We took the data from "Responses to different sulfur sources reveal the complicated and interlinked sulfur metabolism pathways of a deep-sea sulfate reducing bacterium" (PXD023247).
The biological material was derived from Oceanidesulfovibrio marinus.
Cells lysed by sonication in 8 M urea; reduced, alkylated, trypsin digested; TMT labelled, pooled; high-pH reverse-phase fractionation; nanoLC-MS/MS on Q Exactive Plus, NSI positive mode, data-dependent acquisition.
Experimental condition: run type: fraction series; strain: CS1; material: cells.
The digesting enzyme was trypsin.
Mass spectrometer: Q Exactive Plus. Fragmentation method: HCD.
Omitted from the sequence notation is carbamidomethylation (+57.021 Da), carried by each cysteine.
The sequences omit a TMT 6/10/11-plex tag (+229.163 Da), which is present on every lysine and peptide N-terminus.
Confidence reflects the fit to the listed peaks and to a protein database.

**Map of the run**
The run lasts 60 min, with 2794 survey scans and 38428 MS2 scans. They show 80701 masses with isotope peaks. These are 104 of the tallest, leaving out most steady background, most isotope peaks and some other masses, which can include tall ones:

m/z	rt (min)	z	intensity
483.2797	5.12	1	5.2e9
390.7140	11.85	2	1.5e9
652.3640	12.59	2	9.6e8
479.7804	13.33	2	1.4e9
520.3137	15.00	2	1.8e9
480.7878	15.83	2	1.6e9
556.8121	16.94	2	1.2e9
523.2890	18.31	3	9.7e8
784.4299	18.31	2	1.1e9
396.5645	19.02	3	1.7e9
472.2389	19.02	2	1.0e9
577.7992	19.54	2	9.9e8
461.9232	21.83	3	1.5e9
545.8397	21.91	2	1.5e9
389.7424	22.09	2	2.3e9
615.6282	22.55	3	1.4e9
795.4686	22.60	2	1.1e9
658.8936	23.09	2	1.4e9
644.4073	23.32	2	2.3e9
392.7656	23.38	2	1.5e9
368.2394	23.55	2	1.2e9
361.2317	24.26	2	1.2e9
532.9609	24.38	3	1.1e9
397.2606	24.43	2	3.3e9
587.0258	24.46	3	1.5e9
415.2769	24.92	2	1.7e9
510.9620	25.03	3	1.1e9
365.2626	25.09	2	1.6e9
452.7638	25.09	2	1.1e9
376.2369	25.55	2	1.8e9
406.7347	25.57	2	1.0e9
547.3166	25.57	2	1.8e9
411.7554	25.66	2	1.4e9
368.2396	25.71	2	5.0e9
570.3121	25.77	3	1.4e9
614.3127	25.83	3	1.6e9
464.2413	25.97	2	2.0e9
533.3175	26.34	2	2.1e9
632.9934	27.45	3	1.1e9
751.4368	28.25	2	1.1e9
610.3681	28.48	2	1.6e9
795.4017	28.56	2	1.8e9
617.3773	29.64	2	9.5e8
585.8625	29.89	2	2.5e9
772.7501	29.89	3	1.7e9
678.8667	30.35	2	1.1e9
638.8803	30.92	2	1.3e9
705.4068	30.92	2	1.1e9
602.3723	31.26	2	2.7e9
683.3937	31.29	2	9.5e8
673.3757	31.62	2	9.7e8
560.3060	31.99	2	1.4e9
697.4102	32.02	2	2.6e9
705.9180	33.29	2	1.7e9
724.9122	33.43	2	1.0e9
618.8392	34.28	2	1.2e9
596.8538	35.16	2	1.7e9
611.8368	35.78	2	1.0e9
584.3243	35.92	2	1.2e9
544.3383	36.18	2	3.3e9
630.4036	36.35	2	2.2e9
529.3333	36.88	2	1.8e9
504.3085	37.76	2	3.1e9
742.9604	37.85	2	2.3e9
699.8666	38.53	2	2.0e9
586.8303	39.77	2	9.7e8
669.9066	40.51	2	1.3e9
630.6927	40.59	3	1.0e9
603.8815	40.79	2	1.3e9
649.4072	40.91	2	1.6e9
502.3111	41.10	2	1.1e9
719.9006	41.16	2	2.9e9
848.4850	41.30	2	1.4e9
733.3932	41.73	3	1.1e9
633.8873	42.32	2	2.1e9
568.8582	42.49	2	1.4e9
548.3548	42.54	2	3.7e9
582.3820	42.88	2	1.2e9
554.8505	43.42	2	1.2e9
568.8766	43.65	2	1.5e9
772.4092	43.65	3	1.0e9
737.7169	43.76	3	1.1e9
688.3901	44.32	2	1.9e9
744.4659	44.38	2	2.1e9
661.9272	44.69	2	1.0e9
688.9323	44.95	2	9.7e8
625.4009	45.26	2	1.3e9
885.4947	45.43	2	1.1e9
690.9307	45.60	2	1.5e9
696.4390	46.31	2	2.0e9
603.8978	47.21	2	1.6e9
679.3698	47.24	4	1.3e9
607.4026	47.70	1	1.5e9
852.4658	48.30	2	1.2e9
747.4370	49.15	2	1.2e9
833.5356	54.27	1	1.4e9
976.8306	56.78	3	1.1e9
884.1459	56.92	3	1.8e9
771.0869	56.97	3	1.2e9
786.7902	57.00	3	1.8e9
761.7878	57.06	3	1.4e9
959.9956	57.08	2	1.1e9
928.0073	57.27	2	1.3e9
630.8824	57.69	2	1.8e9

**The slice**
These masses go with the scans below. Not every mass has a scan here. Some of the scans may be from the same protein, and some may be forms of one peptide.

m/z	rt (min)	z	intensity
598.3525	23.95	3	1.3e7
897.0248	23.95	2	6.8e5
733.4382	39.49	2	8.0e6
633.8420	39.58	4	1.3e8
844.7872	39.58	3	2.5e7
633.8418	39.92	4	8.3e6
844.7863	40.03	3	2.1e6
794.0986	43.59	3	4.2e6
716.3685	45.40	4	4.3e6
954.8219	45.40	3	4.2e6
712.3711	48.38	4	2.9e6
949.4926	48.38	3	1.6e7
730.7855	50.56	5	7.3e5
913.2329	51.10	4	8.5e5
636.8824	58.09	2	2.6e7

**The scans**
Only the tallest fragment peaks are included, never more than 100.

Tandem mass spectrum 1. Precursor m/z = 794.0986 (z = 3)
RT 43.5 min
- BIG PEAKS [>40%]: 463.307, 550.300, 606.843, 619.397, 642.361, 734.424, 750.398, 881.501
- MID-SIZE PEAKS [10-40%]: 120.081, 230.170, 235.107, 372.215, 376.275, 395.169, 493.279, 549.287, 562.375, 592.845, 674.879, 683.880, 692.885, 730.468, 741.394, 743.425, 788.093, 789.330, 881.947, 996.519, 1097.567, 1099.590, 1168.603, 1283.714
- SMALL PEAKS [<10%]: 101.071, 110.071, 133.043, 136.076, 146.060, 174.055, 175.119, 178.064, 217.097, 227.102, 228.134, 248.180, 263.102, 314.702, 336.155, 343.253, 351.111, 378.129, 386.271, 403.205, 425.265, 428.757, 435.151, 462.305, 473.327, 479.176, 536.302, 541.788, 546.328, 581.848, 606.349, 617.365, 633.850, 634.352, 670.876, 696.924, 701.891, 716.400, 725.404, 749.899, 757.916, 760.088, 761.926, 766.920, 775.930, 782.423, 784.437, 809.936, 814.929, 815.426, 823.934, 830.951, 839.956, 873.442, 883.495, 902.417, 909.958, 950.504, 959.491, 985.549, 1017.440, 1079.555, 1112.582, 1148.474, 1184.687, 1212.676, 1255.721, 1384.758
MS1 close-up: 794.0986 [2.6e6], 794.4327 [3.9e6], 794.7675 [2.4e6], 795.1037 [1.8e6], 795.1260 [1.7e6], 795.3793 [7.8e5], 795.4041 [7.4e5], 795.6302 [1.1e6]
Ranked matches:
#1 RLEDLENIATN[Deamidated]FDGVSK | confident
Peak annotations: 376.275: y1+ | 463.307: y2+ | 562.375: y3+ | 619.397: y4+ | 734.424: y5+ | 996.519: y7+ | 1097.567: y8+ | 549.287: y8++ | 1168.603: y9+ | 386.271: b1+ | 314.702: b3++ | 743.425: b4+ | 372.215: b4++ | 428.757: b5++ | 985.549: b6+ | 493.279: b6++ | 1099.590: b7+ | 550.300: b7++ | 1212.676: b8+ | 606.843: b8++ | 1283.714: b9+ | 642.361: b9++ | 1384.758: b10+ | 692.885: b10++ | 750.398: b11++ | 823.934: b12++ | 909.958: b14++ | 959.491: b15++ | 1079.555: y8-H2O+ | 541.788: b7-NH3++ | 633.850: b9-NH3++ | 683.880: b10-H2O++ | 741.394: b11-H2O++ | 814.929: b12-H2O++ | 815.426: b12-NH3++ | 1184.687: a8+ | 1255.721: a9+ | 788.093: p-H2O+++ | 228.134: NI internal | 235.107: N[Deamidated]F-CO internal | 263.102: N[Deamidated]F internal | 378.129: N[Deamidated]FD internal | 435.151: N[Deamidated]FDG internal | 479.176: TN[Deamidated]FD internal | 120.081: F immonium | 230.170: intact tag | 634.352: b9-NH3++ isotope

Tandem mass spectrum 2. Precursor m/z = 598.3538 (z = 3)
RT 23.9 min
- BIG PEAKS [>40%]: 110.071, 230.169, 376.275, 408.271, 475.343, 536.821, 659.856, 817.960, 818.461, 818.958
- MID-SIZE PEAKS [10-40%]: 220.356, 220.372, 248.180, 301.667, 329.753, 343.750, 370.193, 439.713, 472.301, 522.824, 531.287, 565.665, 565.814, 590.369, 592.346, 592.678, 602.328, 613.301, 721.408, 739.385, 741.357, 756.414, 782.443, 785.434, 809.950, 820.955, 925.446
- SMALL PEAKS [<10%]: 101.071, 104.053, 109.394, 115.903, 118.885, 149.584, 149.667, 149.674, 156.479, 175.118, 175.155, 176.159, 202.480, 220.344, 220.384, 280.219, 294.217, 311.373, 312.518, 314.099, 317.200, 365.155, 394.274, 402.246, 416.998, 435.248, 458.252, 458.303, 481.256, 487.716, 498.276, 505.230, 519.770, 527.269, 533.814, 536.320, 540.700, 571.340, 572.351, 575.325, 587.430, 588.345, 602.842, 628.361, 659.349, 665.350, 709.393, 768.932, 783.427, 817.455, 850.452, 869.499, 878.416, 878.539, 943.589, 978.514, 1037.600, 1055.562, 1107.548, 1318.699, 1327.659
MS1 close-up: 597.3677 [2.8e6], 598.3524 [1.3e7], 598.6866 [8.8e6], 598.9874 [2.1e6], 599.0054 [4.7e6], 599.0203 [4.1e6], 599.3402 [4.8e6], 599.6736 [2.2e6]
Ranked matches:
#1 KVEQEMDVK | confident
Peak annotations: 376.275: y1+ | 475.343: y2+ | 590.369: y3+ | 721.408: y4+ | 850.452: y5+ | 978.514: y6+ | 1107.548: y7+ | 587.430: b1+ | 294.217: b1++ | 343.750: b2++ | 408.271: b3++ | 943.589: b4+ | 472.301: b4++ | 536.821: b5++ | 1318.699: b7+ | 659.856: b7++ | 709.393: b8++ | 592.346: p-H2O+++ | 592.678: p-NH3+++ | 101.071: Q immonium | 104.053: M immonium | 230.169: intact tag
Further peaks fit a co-eluting peptide: NNLGQLGEHAEGIGR (3+), giving 175.118: y1+ | 402.246: y4+ | 458.252: b2+ | 531.287: y5+ | 571.340: b3+ | 602.328: y6+ | 628.361: b4+ | 739.385: y7+ | 756.414: b5+ | 869.499: b6+ | 925.446: y9+ | 1055.562: b8+

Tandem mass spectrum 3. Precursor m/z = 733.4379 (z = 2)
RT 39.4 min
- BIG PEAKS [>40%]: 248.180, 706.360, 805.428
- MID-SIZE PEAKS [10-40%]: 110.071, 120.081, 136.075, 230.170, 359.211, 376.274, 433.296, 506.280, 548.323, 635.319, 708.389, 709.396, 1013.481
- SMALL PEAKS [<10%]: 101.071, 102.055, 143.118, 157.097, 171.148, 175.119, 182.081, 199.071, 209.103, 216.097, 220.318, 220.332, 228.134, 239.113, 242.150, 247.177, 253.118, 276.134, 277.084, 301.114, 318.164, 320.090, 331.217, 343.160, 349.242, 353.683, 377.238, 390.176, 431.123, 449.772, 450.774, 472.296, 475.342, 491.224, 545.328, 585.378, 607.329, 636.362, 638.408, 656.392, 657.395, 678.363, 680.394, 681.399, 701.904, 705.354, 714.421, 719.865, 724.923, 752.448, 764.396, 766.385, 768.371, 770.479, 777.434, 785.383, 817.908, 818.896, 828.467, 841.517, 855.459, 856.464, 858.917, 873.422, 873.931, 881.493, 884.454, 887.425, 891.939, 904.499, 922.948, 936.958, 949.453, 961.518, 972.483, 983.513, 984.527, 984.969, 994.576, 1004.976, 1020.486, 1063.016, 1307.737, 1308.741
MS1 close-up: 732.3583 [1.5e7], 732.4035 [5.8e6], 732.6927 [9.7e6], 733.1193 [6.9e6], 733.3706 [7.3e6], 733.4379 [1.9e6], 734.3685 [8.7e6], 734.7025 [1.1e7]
Ranked matches:
#1 ELLENYVK | probable
Peak annotations: 376.274: y1+ | 475.342: y2+ | 638.408: y3+ | 752.448: y4+ | 881.493: y5+ | 994.576: y6+ | 359.211: b1+ | 472.296: b2+ | 585.378: b3+ | 714.421: b4+ | 828.467: b5+ | 545.328: y7-H2O++ | 331.217: a1+ | 724.923: p-NH3++ | 102.055: E immonium | 136.075: Y immonium | 230.170: intact tag

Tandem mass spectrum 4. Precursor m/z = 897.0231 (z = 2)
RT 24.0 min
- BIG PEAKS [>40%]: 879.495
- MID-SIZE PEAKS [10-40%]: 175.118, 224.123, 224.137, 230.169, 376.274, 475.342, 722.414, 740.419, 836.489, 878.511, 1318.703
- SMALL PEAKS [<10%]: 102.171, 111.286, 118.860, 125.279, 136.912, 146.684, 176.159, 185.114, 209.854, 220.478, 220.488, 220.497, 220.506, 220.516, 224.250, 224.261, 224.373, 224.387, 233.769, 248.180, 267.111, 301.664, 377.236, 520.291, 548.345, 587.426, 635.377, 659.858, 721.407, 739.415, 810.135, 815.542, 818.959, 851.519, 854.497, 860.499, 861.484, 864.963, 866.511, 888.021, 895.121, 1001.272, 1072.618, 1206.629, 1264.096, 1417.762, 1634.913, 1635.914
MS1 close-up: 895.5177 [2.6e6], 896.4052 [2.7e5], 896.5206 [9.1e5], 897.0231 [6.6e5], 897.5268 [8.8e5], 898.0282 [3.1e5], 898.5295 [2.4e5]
The same neutral mass as scan 2, in a different charge state and at about the same time. The peaks in common include that scan's b1+, b7+, b7++, y1+, y2+ and y4+.
Ranked matches:
#1 KVEQEMDVK | probable
Peak annotations: 376.274: y1+ | 475.342: y2+ | 721.407: y4+ | 1206.629: y8+ | 587.426: b1+ | 815.542: b3+ | 1318.703: b7+ | 659.858: b7++ | 1417.762: b8+ | 888.021: p-H2O++ | 230.169: intact tag

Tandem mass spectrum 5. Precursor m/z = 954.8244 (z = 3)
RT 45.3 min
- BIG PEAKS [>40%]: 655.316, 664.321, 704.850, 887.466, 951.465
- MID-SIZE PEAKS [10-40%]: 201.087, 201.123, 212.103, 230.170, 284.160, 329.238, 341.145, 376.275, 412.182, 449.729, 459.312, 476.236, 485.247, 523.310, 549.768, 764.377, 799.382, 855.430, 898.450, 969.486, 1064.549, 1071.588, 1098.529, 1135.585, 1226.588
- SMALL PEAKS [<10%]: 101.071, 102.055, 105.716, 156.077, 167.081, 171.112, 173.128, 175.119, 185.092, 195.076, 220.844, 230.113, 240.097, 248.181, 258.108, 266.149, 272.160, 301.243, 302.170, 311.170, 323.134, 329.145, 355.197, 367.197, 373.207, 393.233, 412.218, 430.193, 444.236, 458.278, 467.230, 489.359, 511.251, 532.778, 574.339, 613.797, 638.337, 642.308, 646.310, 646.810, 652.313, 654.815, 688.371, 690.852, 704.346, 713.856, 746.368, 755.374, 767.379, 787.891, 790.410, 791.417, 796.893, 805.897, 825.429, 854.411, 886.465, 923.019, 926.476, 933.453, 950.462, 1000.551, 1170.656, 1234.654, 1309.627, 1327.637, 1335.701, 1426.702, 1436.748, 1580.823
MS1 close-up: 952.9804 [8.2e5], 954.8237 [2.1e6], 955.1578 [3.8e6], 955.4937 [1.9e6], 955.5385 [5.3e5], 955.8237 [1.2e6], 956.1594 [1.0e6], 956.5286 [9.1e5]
Ranked matches:
#1 YSGDFVAEQTVTTVALPSEDM[Oxidation]K | confident
Peak annotations: 376.275: y1+ | 523.310: y2+ | 638.337: y3+ | 767.379: y4+ | 854.411: y5+ | 951.465: y6+ | 476.236: y6++ | 1064.549: y7+ | 532.778: y7++ | 1135.585: y8+ | 1234.654: y9+ | 1335.701: y10+ | 1436.748: y11+ | 393.233: b1+ | 652.313: b4+ | 799.382: b5+ | 898.450: b6+ | 969.486: b7+ | 1098.529: b8+ | 1226.588: b9+ | 1327.637: b10+ | 1426.702: b11+ | 459.312: y2-CH4SO+ | 574.339: y3-CH4SO+ | 790.410: y5-CH4SO+ | 887.466: y6-CH4SO+ | 933.453: y6-H2O+ | 444.236: y6-CH4SO++ | 467.230: y6-H2O++ | 1000.551: y7-CH4SO+ | 1071.588: y8-CH4SO+ | 1170.656: y9-CH4SO+ | 1309.627: b10-H2O+ | 272.160: TVA internal | 284.160: TVT-H2O internal | 302.170: TVT internal | 329.145: AEQ internal | 373.207: TTVA internal | 430.193: AEQT internal | 101.071: Q immonium | 102.055: E immonium | 230.170: intact tag

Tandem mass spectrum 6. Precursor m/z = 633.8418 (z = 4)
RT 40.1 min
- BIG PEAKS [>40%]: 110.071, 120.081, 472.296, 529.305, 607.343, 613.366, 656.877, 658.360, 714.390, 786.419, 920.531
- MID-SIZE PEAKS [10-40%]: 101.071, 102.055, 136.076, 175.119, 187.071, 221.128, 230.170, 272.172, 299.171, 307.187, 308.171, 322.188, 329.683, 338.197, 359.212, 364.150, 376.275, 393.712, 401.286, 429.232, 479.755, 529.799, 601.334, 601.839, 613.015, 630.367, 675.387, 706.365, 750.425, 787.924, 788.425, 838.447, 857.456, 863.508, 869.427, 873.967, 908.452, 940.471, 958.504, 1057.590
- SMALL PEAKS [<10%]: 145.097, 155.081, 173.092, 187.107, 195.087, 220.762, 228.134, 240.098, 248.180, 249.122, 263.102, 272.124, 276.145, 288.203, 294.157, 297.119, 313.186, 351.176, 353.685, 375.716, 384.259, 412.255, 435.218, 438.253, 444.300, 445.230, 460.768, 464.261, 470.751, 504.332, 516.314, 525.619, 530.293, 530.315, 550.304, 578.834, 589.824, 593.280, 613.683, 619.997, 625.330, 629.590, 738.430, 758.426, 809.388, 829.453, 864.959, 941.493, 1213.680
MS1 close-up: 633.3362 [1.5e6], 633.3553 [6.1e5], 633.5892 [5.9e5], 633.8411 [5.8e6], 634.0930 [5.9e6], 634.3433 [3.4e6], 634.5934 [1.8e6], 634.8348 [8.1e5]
Ranked matches:
#1 EIGEQATFDVGVHGIHPDIIR | confident
Peak annotations: 175.119: y1+ | 288.203: y2+ | 401.286: y3+ | 516.314: y4+ | 613.366: y5+ | 307.187: y5++ | 750.425: y6+ | 375.716: y6++ | 863.508: y7+ | 920.531: y8+ | 460.768: y8++ | 1057.590: y9+ | 578.834: y10++ | 1213.680: y11+ | 607.343: y11++ | 656.877: y12++ | 438.253: y12+++ | 714.390: y13++ | 787.924: y14++ | 525.619: y14+++ | 838.447: y15++ | 873.967: y16++ | 359.212: b1+ | 472.296: b2+ | 658.360: b4+ | 786.419: b5+ | 857.456: b6+ | 958.504: b7+ | 384.259: y3-NH3+ | 864.959: y16-H2O++ | 444.300: a2+ | 630.367: a4+ | 758.426: a5+ | 629.590: p-NH3++++ | 145.097: AT-CO internal | 155.081: AT-H2O internal | 173.092: AT internal | 187.071: GE internal | 195.087: HG internal | 221.128: TF-CO internal | 249.122: TF internal | 263.102: FD internal | 272.124: DVG internal | 294.157: GVH internal | 308.171: HGI internal | 351.176: GVHG internal | 364.150: TFD internal | 445.230: HGIH internal | 101.071: Q immonium | 102.055: E immonium | 110.071: H immonium | 120.081: F immonium | 230.170: intact tag | 788.425: y14++ isotope

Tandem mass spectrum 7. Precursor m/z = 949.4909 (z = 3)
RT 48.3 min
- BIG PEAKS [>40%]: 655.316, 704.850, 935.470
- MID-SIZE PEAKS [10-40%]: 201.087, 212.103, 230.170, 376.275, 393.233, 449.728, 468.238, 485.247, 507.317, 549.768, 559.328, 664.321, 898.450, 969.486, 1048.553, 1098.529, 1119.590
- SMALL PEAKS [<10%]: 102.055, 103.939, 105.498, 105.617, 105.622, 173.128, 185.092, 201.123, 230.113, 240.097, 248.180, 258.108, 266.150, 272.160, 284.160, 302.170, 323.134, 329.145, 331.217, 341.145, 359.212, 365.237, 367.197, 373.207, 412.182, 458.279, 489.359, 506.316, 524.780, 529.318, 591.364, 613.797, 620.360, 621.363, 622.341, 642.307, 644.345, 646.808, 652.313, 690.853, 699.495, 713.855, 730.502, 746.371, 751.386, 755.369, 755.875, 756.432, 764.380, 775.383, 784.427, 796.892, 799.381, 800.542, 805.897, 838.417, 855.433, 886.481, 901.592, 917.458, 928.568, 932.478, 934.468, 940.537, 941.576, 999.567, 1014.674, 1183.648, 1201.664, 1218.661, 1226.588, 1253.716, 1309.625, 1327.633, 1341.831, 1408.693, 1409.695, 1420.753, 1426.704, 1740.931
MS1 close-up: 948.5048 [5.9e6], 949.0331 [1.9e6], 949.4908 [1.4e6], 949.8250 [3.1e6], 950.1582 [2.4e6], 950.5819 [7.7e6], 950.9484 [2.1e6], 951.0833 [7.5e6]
Against scan 5, the neutral mass is about 16.00 Da lighter. The peaks in common include that scan's b5+, b6+, b7+, b8+, b9+, b10+, b11+ and y1+. Shifted by that mass: that scan's y2+ to 507.317, y3+ to 622.341, y4+ to 751.386, y5+ to 838.417, y6+ to 935.470.
Ranked matches:
#1 YSGDFVAEQTVTTVALPSEDMK | confident
Peak annotations: 376.275: y1+ | 507.317: y2+ | 622.341: y3+ | 751.386: y4+ | 838.417: y5+ | 935.470: y6+ | 468.238: y6++ | 1048.553: y7+ | 524.780: y7++ | 1119.590: y8+ | 1218.661: y9+ | 1420.753: y11+ | 393.233: b1+ | 652.313: b4+ | 799.381: b5+ | 898.450: b6+ | 969.486: b7+ | 1098.529: b8+ | 1226.588: b9+ | 1327.633: b10+ | 1426.704: b11+ | 917.458: y6-H2O+ | 1309.625: b10-H2O+ | 1408.693: b11-H2O+ | 365.237: a1+ | 173.128: TV-CO internal | 185.092: PS internal | 201.087: AE internal | 201.123: TV internal | 212.103: QT-H2O internal | 230.113: QT internal | 240.097: EQ-H2O internal | 258.108: EQ internal | 272.160: TVA internal | 284.160: TVT-H2O internal | 302.170: TVT internal | 329.145: AEQ internal | 373.207: TTVA internal | 102.055: E immonium | 230.170: intact tag | 1409.695: b11-H2O+ isotope
Further peaks fit a co-eluting peptide: EVADMYVEGAILK (2+), giving 458.279: b2+ | 489.359: y2+ | 529.318: b3+ | 644.345: b4+ | 730.502: y5+ | 775.383: b5+

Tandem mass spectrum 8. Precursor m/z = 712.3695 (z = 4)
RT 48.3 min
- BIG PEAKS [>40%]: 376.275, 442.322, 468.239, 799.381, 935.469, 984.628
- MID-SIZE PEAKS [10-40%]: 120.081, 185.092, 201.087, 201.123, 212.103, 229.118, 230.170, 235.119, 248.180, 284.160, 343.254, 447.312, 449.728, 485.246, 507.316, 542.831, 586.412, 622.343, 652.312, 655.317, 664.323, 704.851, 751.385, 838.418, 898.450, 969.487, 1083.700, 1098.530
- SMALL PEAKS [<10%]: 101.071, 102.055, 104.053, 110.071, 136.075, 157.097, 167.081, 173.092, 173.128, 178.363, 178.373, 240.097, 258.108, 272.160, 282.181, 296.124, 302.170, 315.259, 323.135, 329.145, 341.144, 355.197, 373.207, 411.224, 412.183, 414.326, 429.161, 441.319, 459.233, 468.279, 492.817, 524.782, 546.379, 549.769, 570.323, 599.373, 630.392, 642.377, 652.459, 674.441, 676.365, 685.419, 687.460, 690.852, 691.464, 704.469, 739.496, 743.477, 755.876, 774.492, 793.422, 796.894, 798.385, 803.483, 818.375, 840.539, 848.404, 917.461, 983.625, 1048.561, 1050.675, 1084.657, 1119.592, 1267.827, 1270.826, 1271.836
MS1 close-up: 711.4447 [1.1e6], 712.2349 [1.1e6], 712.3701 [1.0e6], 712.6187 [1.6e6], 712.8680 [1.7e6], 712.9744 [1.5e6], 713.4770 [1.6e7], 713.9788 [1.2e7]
The same neutral mass as scan 7, in a different charge state and at about the same time. Recurring here: scan 7's y3+, y4+, y5+, y6+, y6++, y7+, y7++ and y8+.
Ranked matches:
#1 YSGDFVAEQTVTTVALPSEDMK | confident
Peak annotations: 376.275: y1+ | 507.316: y2+ | 622.343: y3+ | 751.385: y4+ | 838.418: y5+ | 935.469: y6+ | 468.239: y6++ | 1048.561: y7+ | 524.782: y7++ | 1119.592: y8+ | 652.312: b4+ | 799.381: b5+ | 898.450: b6+ | 969.487: b7+ | 1098.530: b8+ | 917.461: y6-H2O+ | 459.233: y6-H2O++ | 272.160: TVA internal | 282.181: ALP internal | 284.160: TVT-H2O internal | 302.170: TVT internal | 329.145: AEQ internal | 373.207: TTVA internal | 429.161: PSED internal | 101.071: Q immonium | 102.055: E immonium | 104.053: M immonium | 120.081: F immonium | 136.075: Y immonium | 230.170: intact tag

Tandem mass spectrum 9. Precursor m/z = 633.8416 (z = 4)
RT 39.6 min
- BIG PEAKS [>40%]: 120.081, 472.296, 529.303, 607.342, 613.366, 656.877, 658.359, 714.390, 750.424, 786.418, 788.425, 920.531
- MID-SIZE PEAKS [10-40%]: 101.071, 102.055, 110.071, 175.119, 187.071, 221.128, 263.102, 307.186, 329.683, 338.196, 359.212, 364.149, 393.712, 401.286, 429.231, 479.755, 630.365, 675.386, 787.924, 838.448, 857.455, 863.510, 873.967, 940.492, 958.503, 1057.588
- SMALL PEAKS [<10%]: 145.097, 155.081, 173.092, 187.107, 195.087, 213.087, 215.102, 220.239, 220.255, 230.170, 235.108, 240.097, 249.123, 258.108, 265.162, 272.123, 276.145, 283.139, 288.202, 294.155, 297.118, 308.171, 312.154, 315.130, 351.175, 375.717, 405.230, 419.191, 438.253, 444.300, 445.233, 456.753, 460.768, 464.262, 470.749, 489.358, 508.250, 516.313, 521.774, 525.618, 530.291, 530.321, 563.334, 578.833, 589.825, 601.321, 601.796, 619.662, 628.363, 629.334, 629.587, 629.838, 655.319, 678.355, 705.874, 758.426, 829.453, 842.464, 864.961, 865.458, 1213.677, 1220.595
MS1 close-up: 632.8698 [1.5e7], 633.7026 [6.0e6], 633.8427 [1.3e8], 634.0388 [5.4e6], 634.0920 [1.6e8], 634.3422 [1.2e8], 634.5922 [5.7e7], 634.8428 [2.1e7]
The same precursor as scan 6. Recurring here: scan 6's y11++, y12++, y12+++, y13++, y14++, y14+++, y15++ and y16++.
Ranked matches:
#1 EIGEQATFDVGVHGIHPDIIR | confident
Peak annotations: 175.119: y1+ | 288.202: y2+ | 401.286: y3+ | 516.313: y4+ | 613.366: y5+ | 307.186: y5++ | 750.424: y6+ | 375.717: y6++ | 863.510: y7+ | 920.531: y8+ | 460.768: y8++ | 1057.588: y9+ | 529.303: y9++ | 578.833: y10++ | 1213.677: y11+ | 607.342: y11++ | 405.230: y11+++ | 656.877: y12++ | 438.253: y12+++ | 714.390: y13++ | 787.924: y14++ | 525.618: y14+++ | 838.448: y15++ | 873.967: y16++ | 359.212: b1+ | 472.296: b2+ | 658.359: b4+ | 786.418: b5+ | 857.455: b6+ | 958.503: b7+ | 1220.595: b9+ | 705.874: y13-NH3++ | 864.961: y16-H2O++ | 865.458: y16-NH3++ | 940.492: b7-H2O+ | 444.300: a2+ | 630.365: a4+ | 758.426: a5+ | 629.334: p-H2O++++ | 629.587: p-NH3++++ | 145.097: AT-CO internal | 155.081: AT-H2O internal | 173.092: AT internal | 187.071: GE internal | 187.107: DV-CO internal | 195.087: HG internal | 213.087: PD internal | 215.102: DV internal | 221.128: TF-CO internal | 235.108: FD-CO internal | 240.097: EQ-H2O internal | 249.123: TF internal | 258.108: EQ internal | 263.102: FD internal | 272.123: DVG internal | 294.155: GVH internal | 297.118: GEQ-H2O internal | 308.171: HGI internal | 315.130: GEQ internal | 351.175: GVHG internal | 364.149: TFD internal | 419.191: FDVG internal | 445.233: HGIH internal | 101.071: Q immonium | 102.055: E immonium | 110.071: H immonium | 120.081: F immonium | 230.170: intact tag | 629.838: p-NH3++++ isotope | 788.425: y14++ isotope

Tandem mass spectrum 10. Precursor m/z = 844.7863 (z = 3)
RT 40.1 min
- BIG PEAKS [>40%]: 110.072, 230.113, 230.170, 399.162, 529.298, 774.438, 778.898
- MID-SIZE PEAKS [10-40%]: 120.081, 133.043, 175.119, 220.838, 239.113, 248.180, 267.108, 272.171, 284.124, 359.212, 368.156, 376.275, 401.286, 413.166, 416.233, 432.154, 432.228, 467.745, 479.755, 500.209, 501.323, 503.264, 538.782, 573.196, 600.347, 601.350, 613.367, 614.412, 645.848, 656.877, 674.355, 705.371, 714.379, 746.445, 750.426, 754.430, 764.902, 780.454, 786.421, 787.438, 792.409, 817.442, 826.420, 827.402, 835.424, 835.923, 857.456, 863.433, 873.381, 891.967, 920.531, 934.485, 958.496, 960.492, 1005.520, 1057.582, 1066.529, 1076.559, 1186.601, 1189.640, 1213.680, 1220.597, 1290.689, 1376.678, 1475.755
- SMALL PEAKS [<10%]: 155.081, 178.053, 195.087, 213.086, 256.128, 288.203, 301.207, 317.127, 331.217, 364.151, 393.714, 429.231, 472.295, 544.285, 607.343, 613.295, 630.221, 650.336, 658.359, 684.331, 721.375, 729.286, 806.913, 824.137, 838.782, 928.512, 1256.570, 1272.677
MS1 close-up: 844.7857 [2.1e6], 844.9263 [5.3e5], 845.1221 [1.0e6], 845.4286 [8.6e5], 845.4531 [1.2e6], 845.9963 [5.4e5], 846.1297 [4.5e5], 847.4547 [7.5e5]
The same neutral mass as scan 9, in a different charge state and at about the same time. Recurring here: that scan's y5+, y6+, y8+, y9+, y9++, y11+, y11++ and y12++.
Ranked matches:
#1 EIGEQATFDVGVHGIHPDIIR | confident
Peak annotations: 175.119: y1+ | 288.203: y2+ | 401.286: y3+ | 613.367: y5+ | 750.426: y6+ | 920.531: y8+ | 1057.582: y9+ | 529.298: y9++ | 1213.680: y11+ | 607.343: y11++ | 656.877: y12++ | 359.212: b1+ | 472.295: b2+ | 658.359: b4+ | 786.421: b5+ | 857.456: b6+ | 958.496: b7+ | 1220.597: b9+ | 1376.678: b11+ | 1475.755: b12+ | 806.913: b13++ | 835.424: b14++ | 891.967: b15++ | 960.492: b16++ | 1066.529: b18++ | 826.420: b14-H2O++ | 331.217: a1+ | 501.323: a3+ | 838.782: p-H2O+++ | 364.151: TFD internal | 110.072: H immonium | 120.081: F immonium | 230.170: intact tag | 835.923: b14++ isotope

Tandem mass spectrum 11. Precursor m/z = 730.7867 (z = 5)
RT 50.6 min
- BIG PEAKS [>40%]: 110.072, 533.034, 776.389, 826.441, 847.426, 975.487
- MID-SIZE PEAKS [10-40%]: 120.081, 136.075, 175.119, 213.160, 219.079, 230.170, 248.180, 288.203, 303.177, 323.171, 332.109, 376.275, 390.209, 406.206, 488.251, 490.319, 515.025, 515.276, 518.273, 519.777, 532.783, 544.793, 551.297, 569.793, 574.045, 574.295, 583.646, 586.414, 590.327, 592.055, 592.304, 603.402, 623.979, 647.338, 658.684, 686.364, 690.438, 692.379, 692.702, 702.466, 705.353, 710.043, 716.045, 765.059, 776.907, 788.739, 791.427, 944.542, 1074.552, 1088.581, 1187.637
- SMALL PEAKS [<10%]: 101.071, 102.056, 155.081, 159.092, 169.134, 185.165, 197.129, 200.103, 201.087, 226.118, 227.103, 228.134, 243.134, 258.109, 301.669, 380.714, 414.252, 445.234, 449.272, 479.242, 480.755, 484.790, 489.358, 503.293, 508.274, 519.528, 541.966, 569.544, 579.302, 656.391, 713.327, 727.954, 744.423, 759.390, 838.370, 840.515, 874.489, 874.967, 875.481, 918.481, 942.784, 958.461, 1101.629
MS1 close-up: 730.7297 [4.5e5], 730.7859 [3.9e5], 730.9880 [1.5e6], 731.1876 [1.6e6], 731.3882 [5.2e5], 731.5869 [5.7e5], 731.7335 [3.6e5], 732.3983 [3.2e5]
Ranked matches:
#1 DIIHAIAAHHEDVPPQTAM[Oxidation]AVLVQAADSLSGAR | confident
Peak annotations: 175.119: y1+ | 303.177: y3+ | 390.209: y4+ | 503.293: y5+ | 590.327: y6+ | 705.353: y7+ | 776.389: y8+ | 847.426: y9+ | 975.487: y10+ | 488.251: y10++ | 1074.552: y11+ | 1187.637: y12+ | 776.907: b12++ | 518.273: b12+++ | 826.441: b13++ | 551.297: b13+++ | 874.967: b14++ | 583.646: b14+++ | 658.684: b16+++ | 716.045: b18+++ | 765.059: b19+++ | 788.739: b20+++ | 958.461: y10-NH3+ | 479.242: y10-H2O++ | 169.134: VP-CO internal | 185.165: VL-CO internal | 197.129: VP internal | 200.103: QA internal | 213.160: VL internal | 219.079: AM[Oxidation] internal | 226.118: PQ internal | 228.134: VQ internal | 258.109: AAD internal | 323.171: PPQ internal | 101.071: Q immonium | 102.056: E immonium | 110.072: H immonium | 230.170: intact tag

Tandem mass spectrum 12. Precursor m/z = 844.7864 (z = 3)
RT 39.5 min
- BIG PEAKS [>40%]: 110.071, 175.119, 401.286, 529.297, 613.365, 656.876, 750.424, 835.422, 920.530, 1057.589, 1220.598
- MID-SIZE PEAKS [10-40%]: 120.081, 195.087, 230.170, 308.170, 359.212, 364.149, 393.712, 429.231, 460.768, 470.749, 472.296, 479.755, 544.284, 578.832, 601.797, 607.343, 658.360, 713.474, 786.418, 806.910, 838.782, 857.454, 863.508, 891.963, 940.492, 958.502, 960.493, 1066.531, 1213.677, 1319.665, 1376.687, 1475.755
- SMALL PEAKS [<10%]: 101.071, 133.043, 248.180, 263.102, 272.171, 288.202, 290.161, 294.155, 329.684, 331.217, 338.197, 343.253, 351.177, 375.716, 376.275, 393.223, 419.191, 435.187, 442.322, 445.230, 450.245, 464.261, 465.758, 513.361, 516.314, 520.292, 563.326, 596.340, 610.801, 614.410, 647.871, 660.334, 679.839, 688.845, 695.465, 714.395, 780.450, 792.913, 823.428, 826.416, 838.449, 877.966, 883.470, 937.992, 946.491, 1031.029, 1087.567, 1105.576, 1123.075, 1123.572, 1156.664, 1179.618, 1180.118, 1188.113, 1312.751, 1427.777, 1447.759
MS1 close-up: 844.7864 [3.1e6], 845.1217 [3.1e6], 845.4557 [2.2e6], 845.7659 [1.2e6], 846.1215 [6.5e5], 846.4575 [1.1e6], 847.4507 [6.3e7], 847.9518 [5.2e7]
Same neutral mass as scan 9, in a different charge state and at about the same time. Shared peaks include scan 9's y9+, y9++, y10++, y11+, y11++, y12++, y13++ and y15++.
Ranked matches:
#1 EIGEQATFDVGVHGIHPDIIR | confident
Peak annotations: 175.119: y1+ | 288.202: y2+ | 401.286: y3+ | 516.314: y4+ | 613.365: y5+ | 750.424: y6+ | 375.716: y6++ | 863.508: y7+ | 920.530: y8+ | 460.768: y8++ | 1057.589: y9+ | 529.297: y9++ | 1156.664: y10+ | 578.832: y10++ | 1213.677: y11+ | 607.343: y11++ | 1312.751: y12+ | 656.876: y12++ | 1427.777: y13+ | 714.395: y13++ | 838.449: y15++ | 937.992: y17++ | 1031.029: y19++ | 1087.567: y20++ | 359.212: b1+ | 472.296: b2+ | 658.360: b4+ | 786.418: b5+ | 857.454: b6+ | 958.502: b7+ | 1105.576: b8+ | 1220.598: b9+ | 1319.665: b10+ | 1376.687: b11+ | 1475.755: b12+ | 806.910: b13++ | 835.422: b14++ | 891.963: b15++ | 960.493: b16++ | 1066.531: b18++ | 1123.075: b19++ | 1179.618: b20++ | 596.340: y5-NH3+ | 520.292: y9-H2O++ | 647.871: y12-H2O++ | 940.492: b7-H2O+ | 826.416: b14-H2O++ | 331.217: a1+ | 1447.759: a12+ | 838.782: p-H2O+++ | 195.087: HG internal | 263.102: FD internal | 294.155: GVH internal | 308.170: HGI internal | 351.177: GVHG internal | 364.149: TFD internal | 393.223: VGVH internal | 419.191: FDVG internal | 435.187: ATFD internal | 445.230: HGIH internal | 101.071: Q immonium | 110.071: H immonium | 120.081: F immonium | 230.170: intact tag | 1123.572: b19++ isotope | 1180.118: b20++ isotope

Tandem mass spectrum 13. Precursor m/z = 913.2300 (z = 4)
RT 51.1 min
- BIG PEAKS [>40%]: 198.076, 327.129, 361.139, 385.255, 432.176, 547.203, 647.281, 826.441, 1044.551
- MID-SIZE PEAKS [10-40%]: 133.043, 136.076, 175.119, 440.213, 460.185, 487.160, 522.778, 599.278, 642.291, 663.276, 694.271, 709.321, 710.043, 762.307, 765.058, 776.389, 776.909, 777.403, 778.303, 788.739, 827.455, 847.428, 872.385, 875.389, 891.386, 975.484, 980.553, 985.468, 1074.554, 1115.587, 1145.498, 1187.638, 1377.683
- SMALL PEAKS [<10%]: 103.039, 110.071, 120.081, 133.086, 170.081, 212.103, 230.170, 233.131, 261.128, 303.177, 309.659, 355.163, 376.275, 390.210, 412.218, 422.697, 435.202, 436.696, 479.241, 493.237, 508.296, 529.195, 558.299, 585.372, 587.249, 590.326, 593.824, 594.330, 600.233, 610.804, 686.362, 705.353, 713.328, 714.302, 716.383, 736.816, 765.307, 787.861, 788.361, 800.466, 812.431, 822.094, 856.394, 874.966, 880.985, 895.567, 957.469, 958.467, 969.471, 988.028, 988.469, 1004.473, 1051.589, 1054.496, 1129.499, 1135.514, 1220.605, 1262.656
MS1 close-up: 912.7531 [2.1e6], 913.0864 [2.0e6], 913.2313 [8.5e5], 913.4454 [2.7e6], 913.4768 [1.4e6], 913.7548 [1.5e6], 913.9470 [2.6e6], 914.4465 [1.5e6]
Same neutral mass as scan 11, in a different charge state and at about the same time. Shared peaks include that scan's y4+, y6+, y7+, y8+, y9+, y10+, y11+ and y12+.
Ranked matches:
#1 DIIHAIAAHHEDVPPQTAM[Oxidation]AVLVQAADSLSGAR | probable
Peak annotations: 175.119: y1+ | 303.177: y3+ | 390.210: y4+ | 590.326: y6+ | 705.353: y7+ | 776.389: y8+ | 847.428: y9+ | 975.484: y10+ | 1074.554: y11+ | 1187.638: y12+ | 776.909: b12++ | 826.441: b13++ | 874.966: b14++ | 765.058: b19+++ | 788.739: b20+++ | 957.469: y10-H2O+ | 958.467: y10-NH3+ | 479.241: y10-H2O++ | 110.071: H immonium | 230.170: intact tag

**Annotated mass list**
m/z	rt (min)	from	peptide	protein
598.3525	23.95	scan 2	KVEQEMDVK	rny
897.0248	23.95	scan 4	KVEQEMDVK	rny
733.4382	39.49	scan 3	ELLENYVK	rny
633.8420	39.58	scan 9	EIGEQATFDVGVHGIHPDIIR	rny
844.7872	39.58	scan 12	EIGEQATFDVGVHGIHPDIIR	rny
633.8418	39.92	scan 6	EIGEQATFDVGVHGIHPDIIR	rny
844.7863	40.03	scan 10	EIGEQATFDVGVHGIHPDIIR	rny
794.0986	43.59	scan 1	RLEDLENIATN[Deamidated]FDGVSK	rny
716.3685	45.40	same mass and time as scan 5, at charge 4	YSGDFVAEQTVTTVALPSEDM[Oxidation]K	rny
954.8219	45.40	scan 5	YSGDFVAEQTVTTVALPSEDM[Oxidation]K	rny
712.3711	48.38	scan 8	YSGDFVAEQTVTTVALPSEDMK	rny
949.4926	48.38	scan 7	YSGDFVAEQTVTTVALPSEDMK	rny
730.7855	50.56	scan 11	DIIHAIAAHHEDVPPQTAM[Oxidation]AVLVQAADSLSGAR	rny
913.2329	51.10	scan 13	DIIHAIAAHHEDVPPQTAM[Oxidation]AVLVQAADSLSGAR	rny
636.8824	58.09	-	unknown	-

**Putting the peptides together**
- Scans 1, 2, 3, 4, 5, 6, 7, 8, 9, 10, 11, 12 and 13: 6 peptides of Ribonuclease Y (rny, A0A6P1ZJR1). These scans cover residues 201-222, 290-298, 301-321, 398-430 and 436-460 of its 520 residues.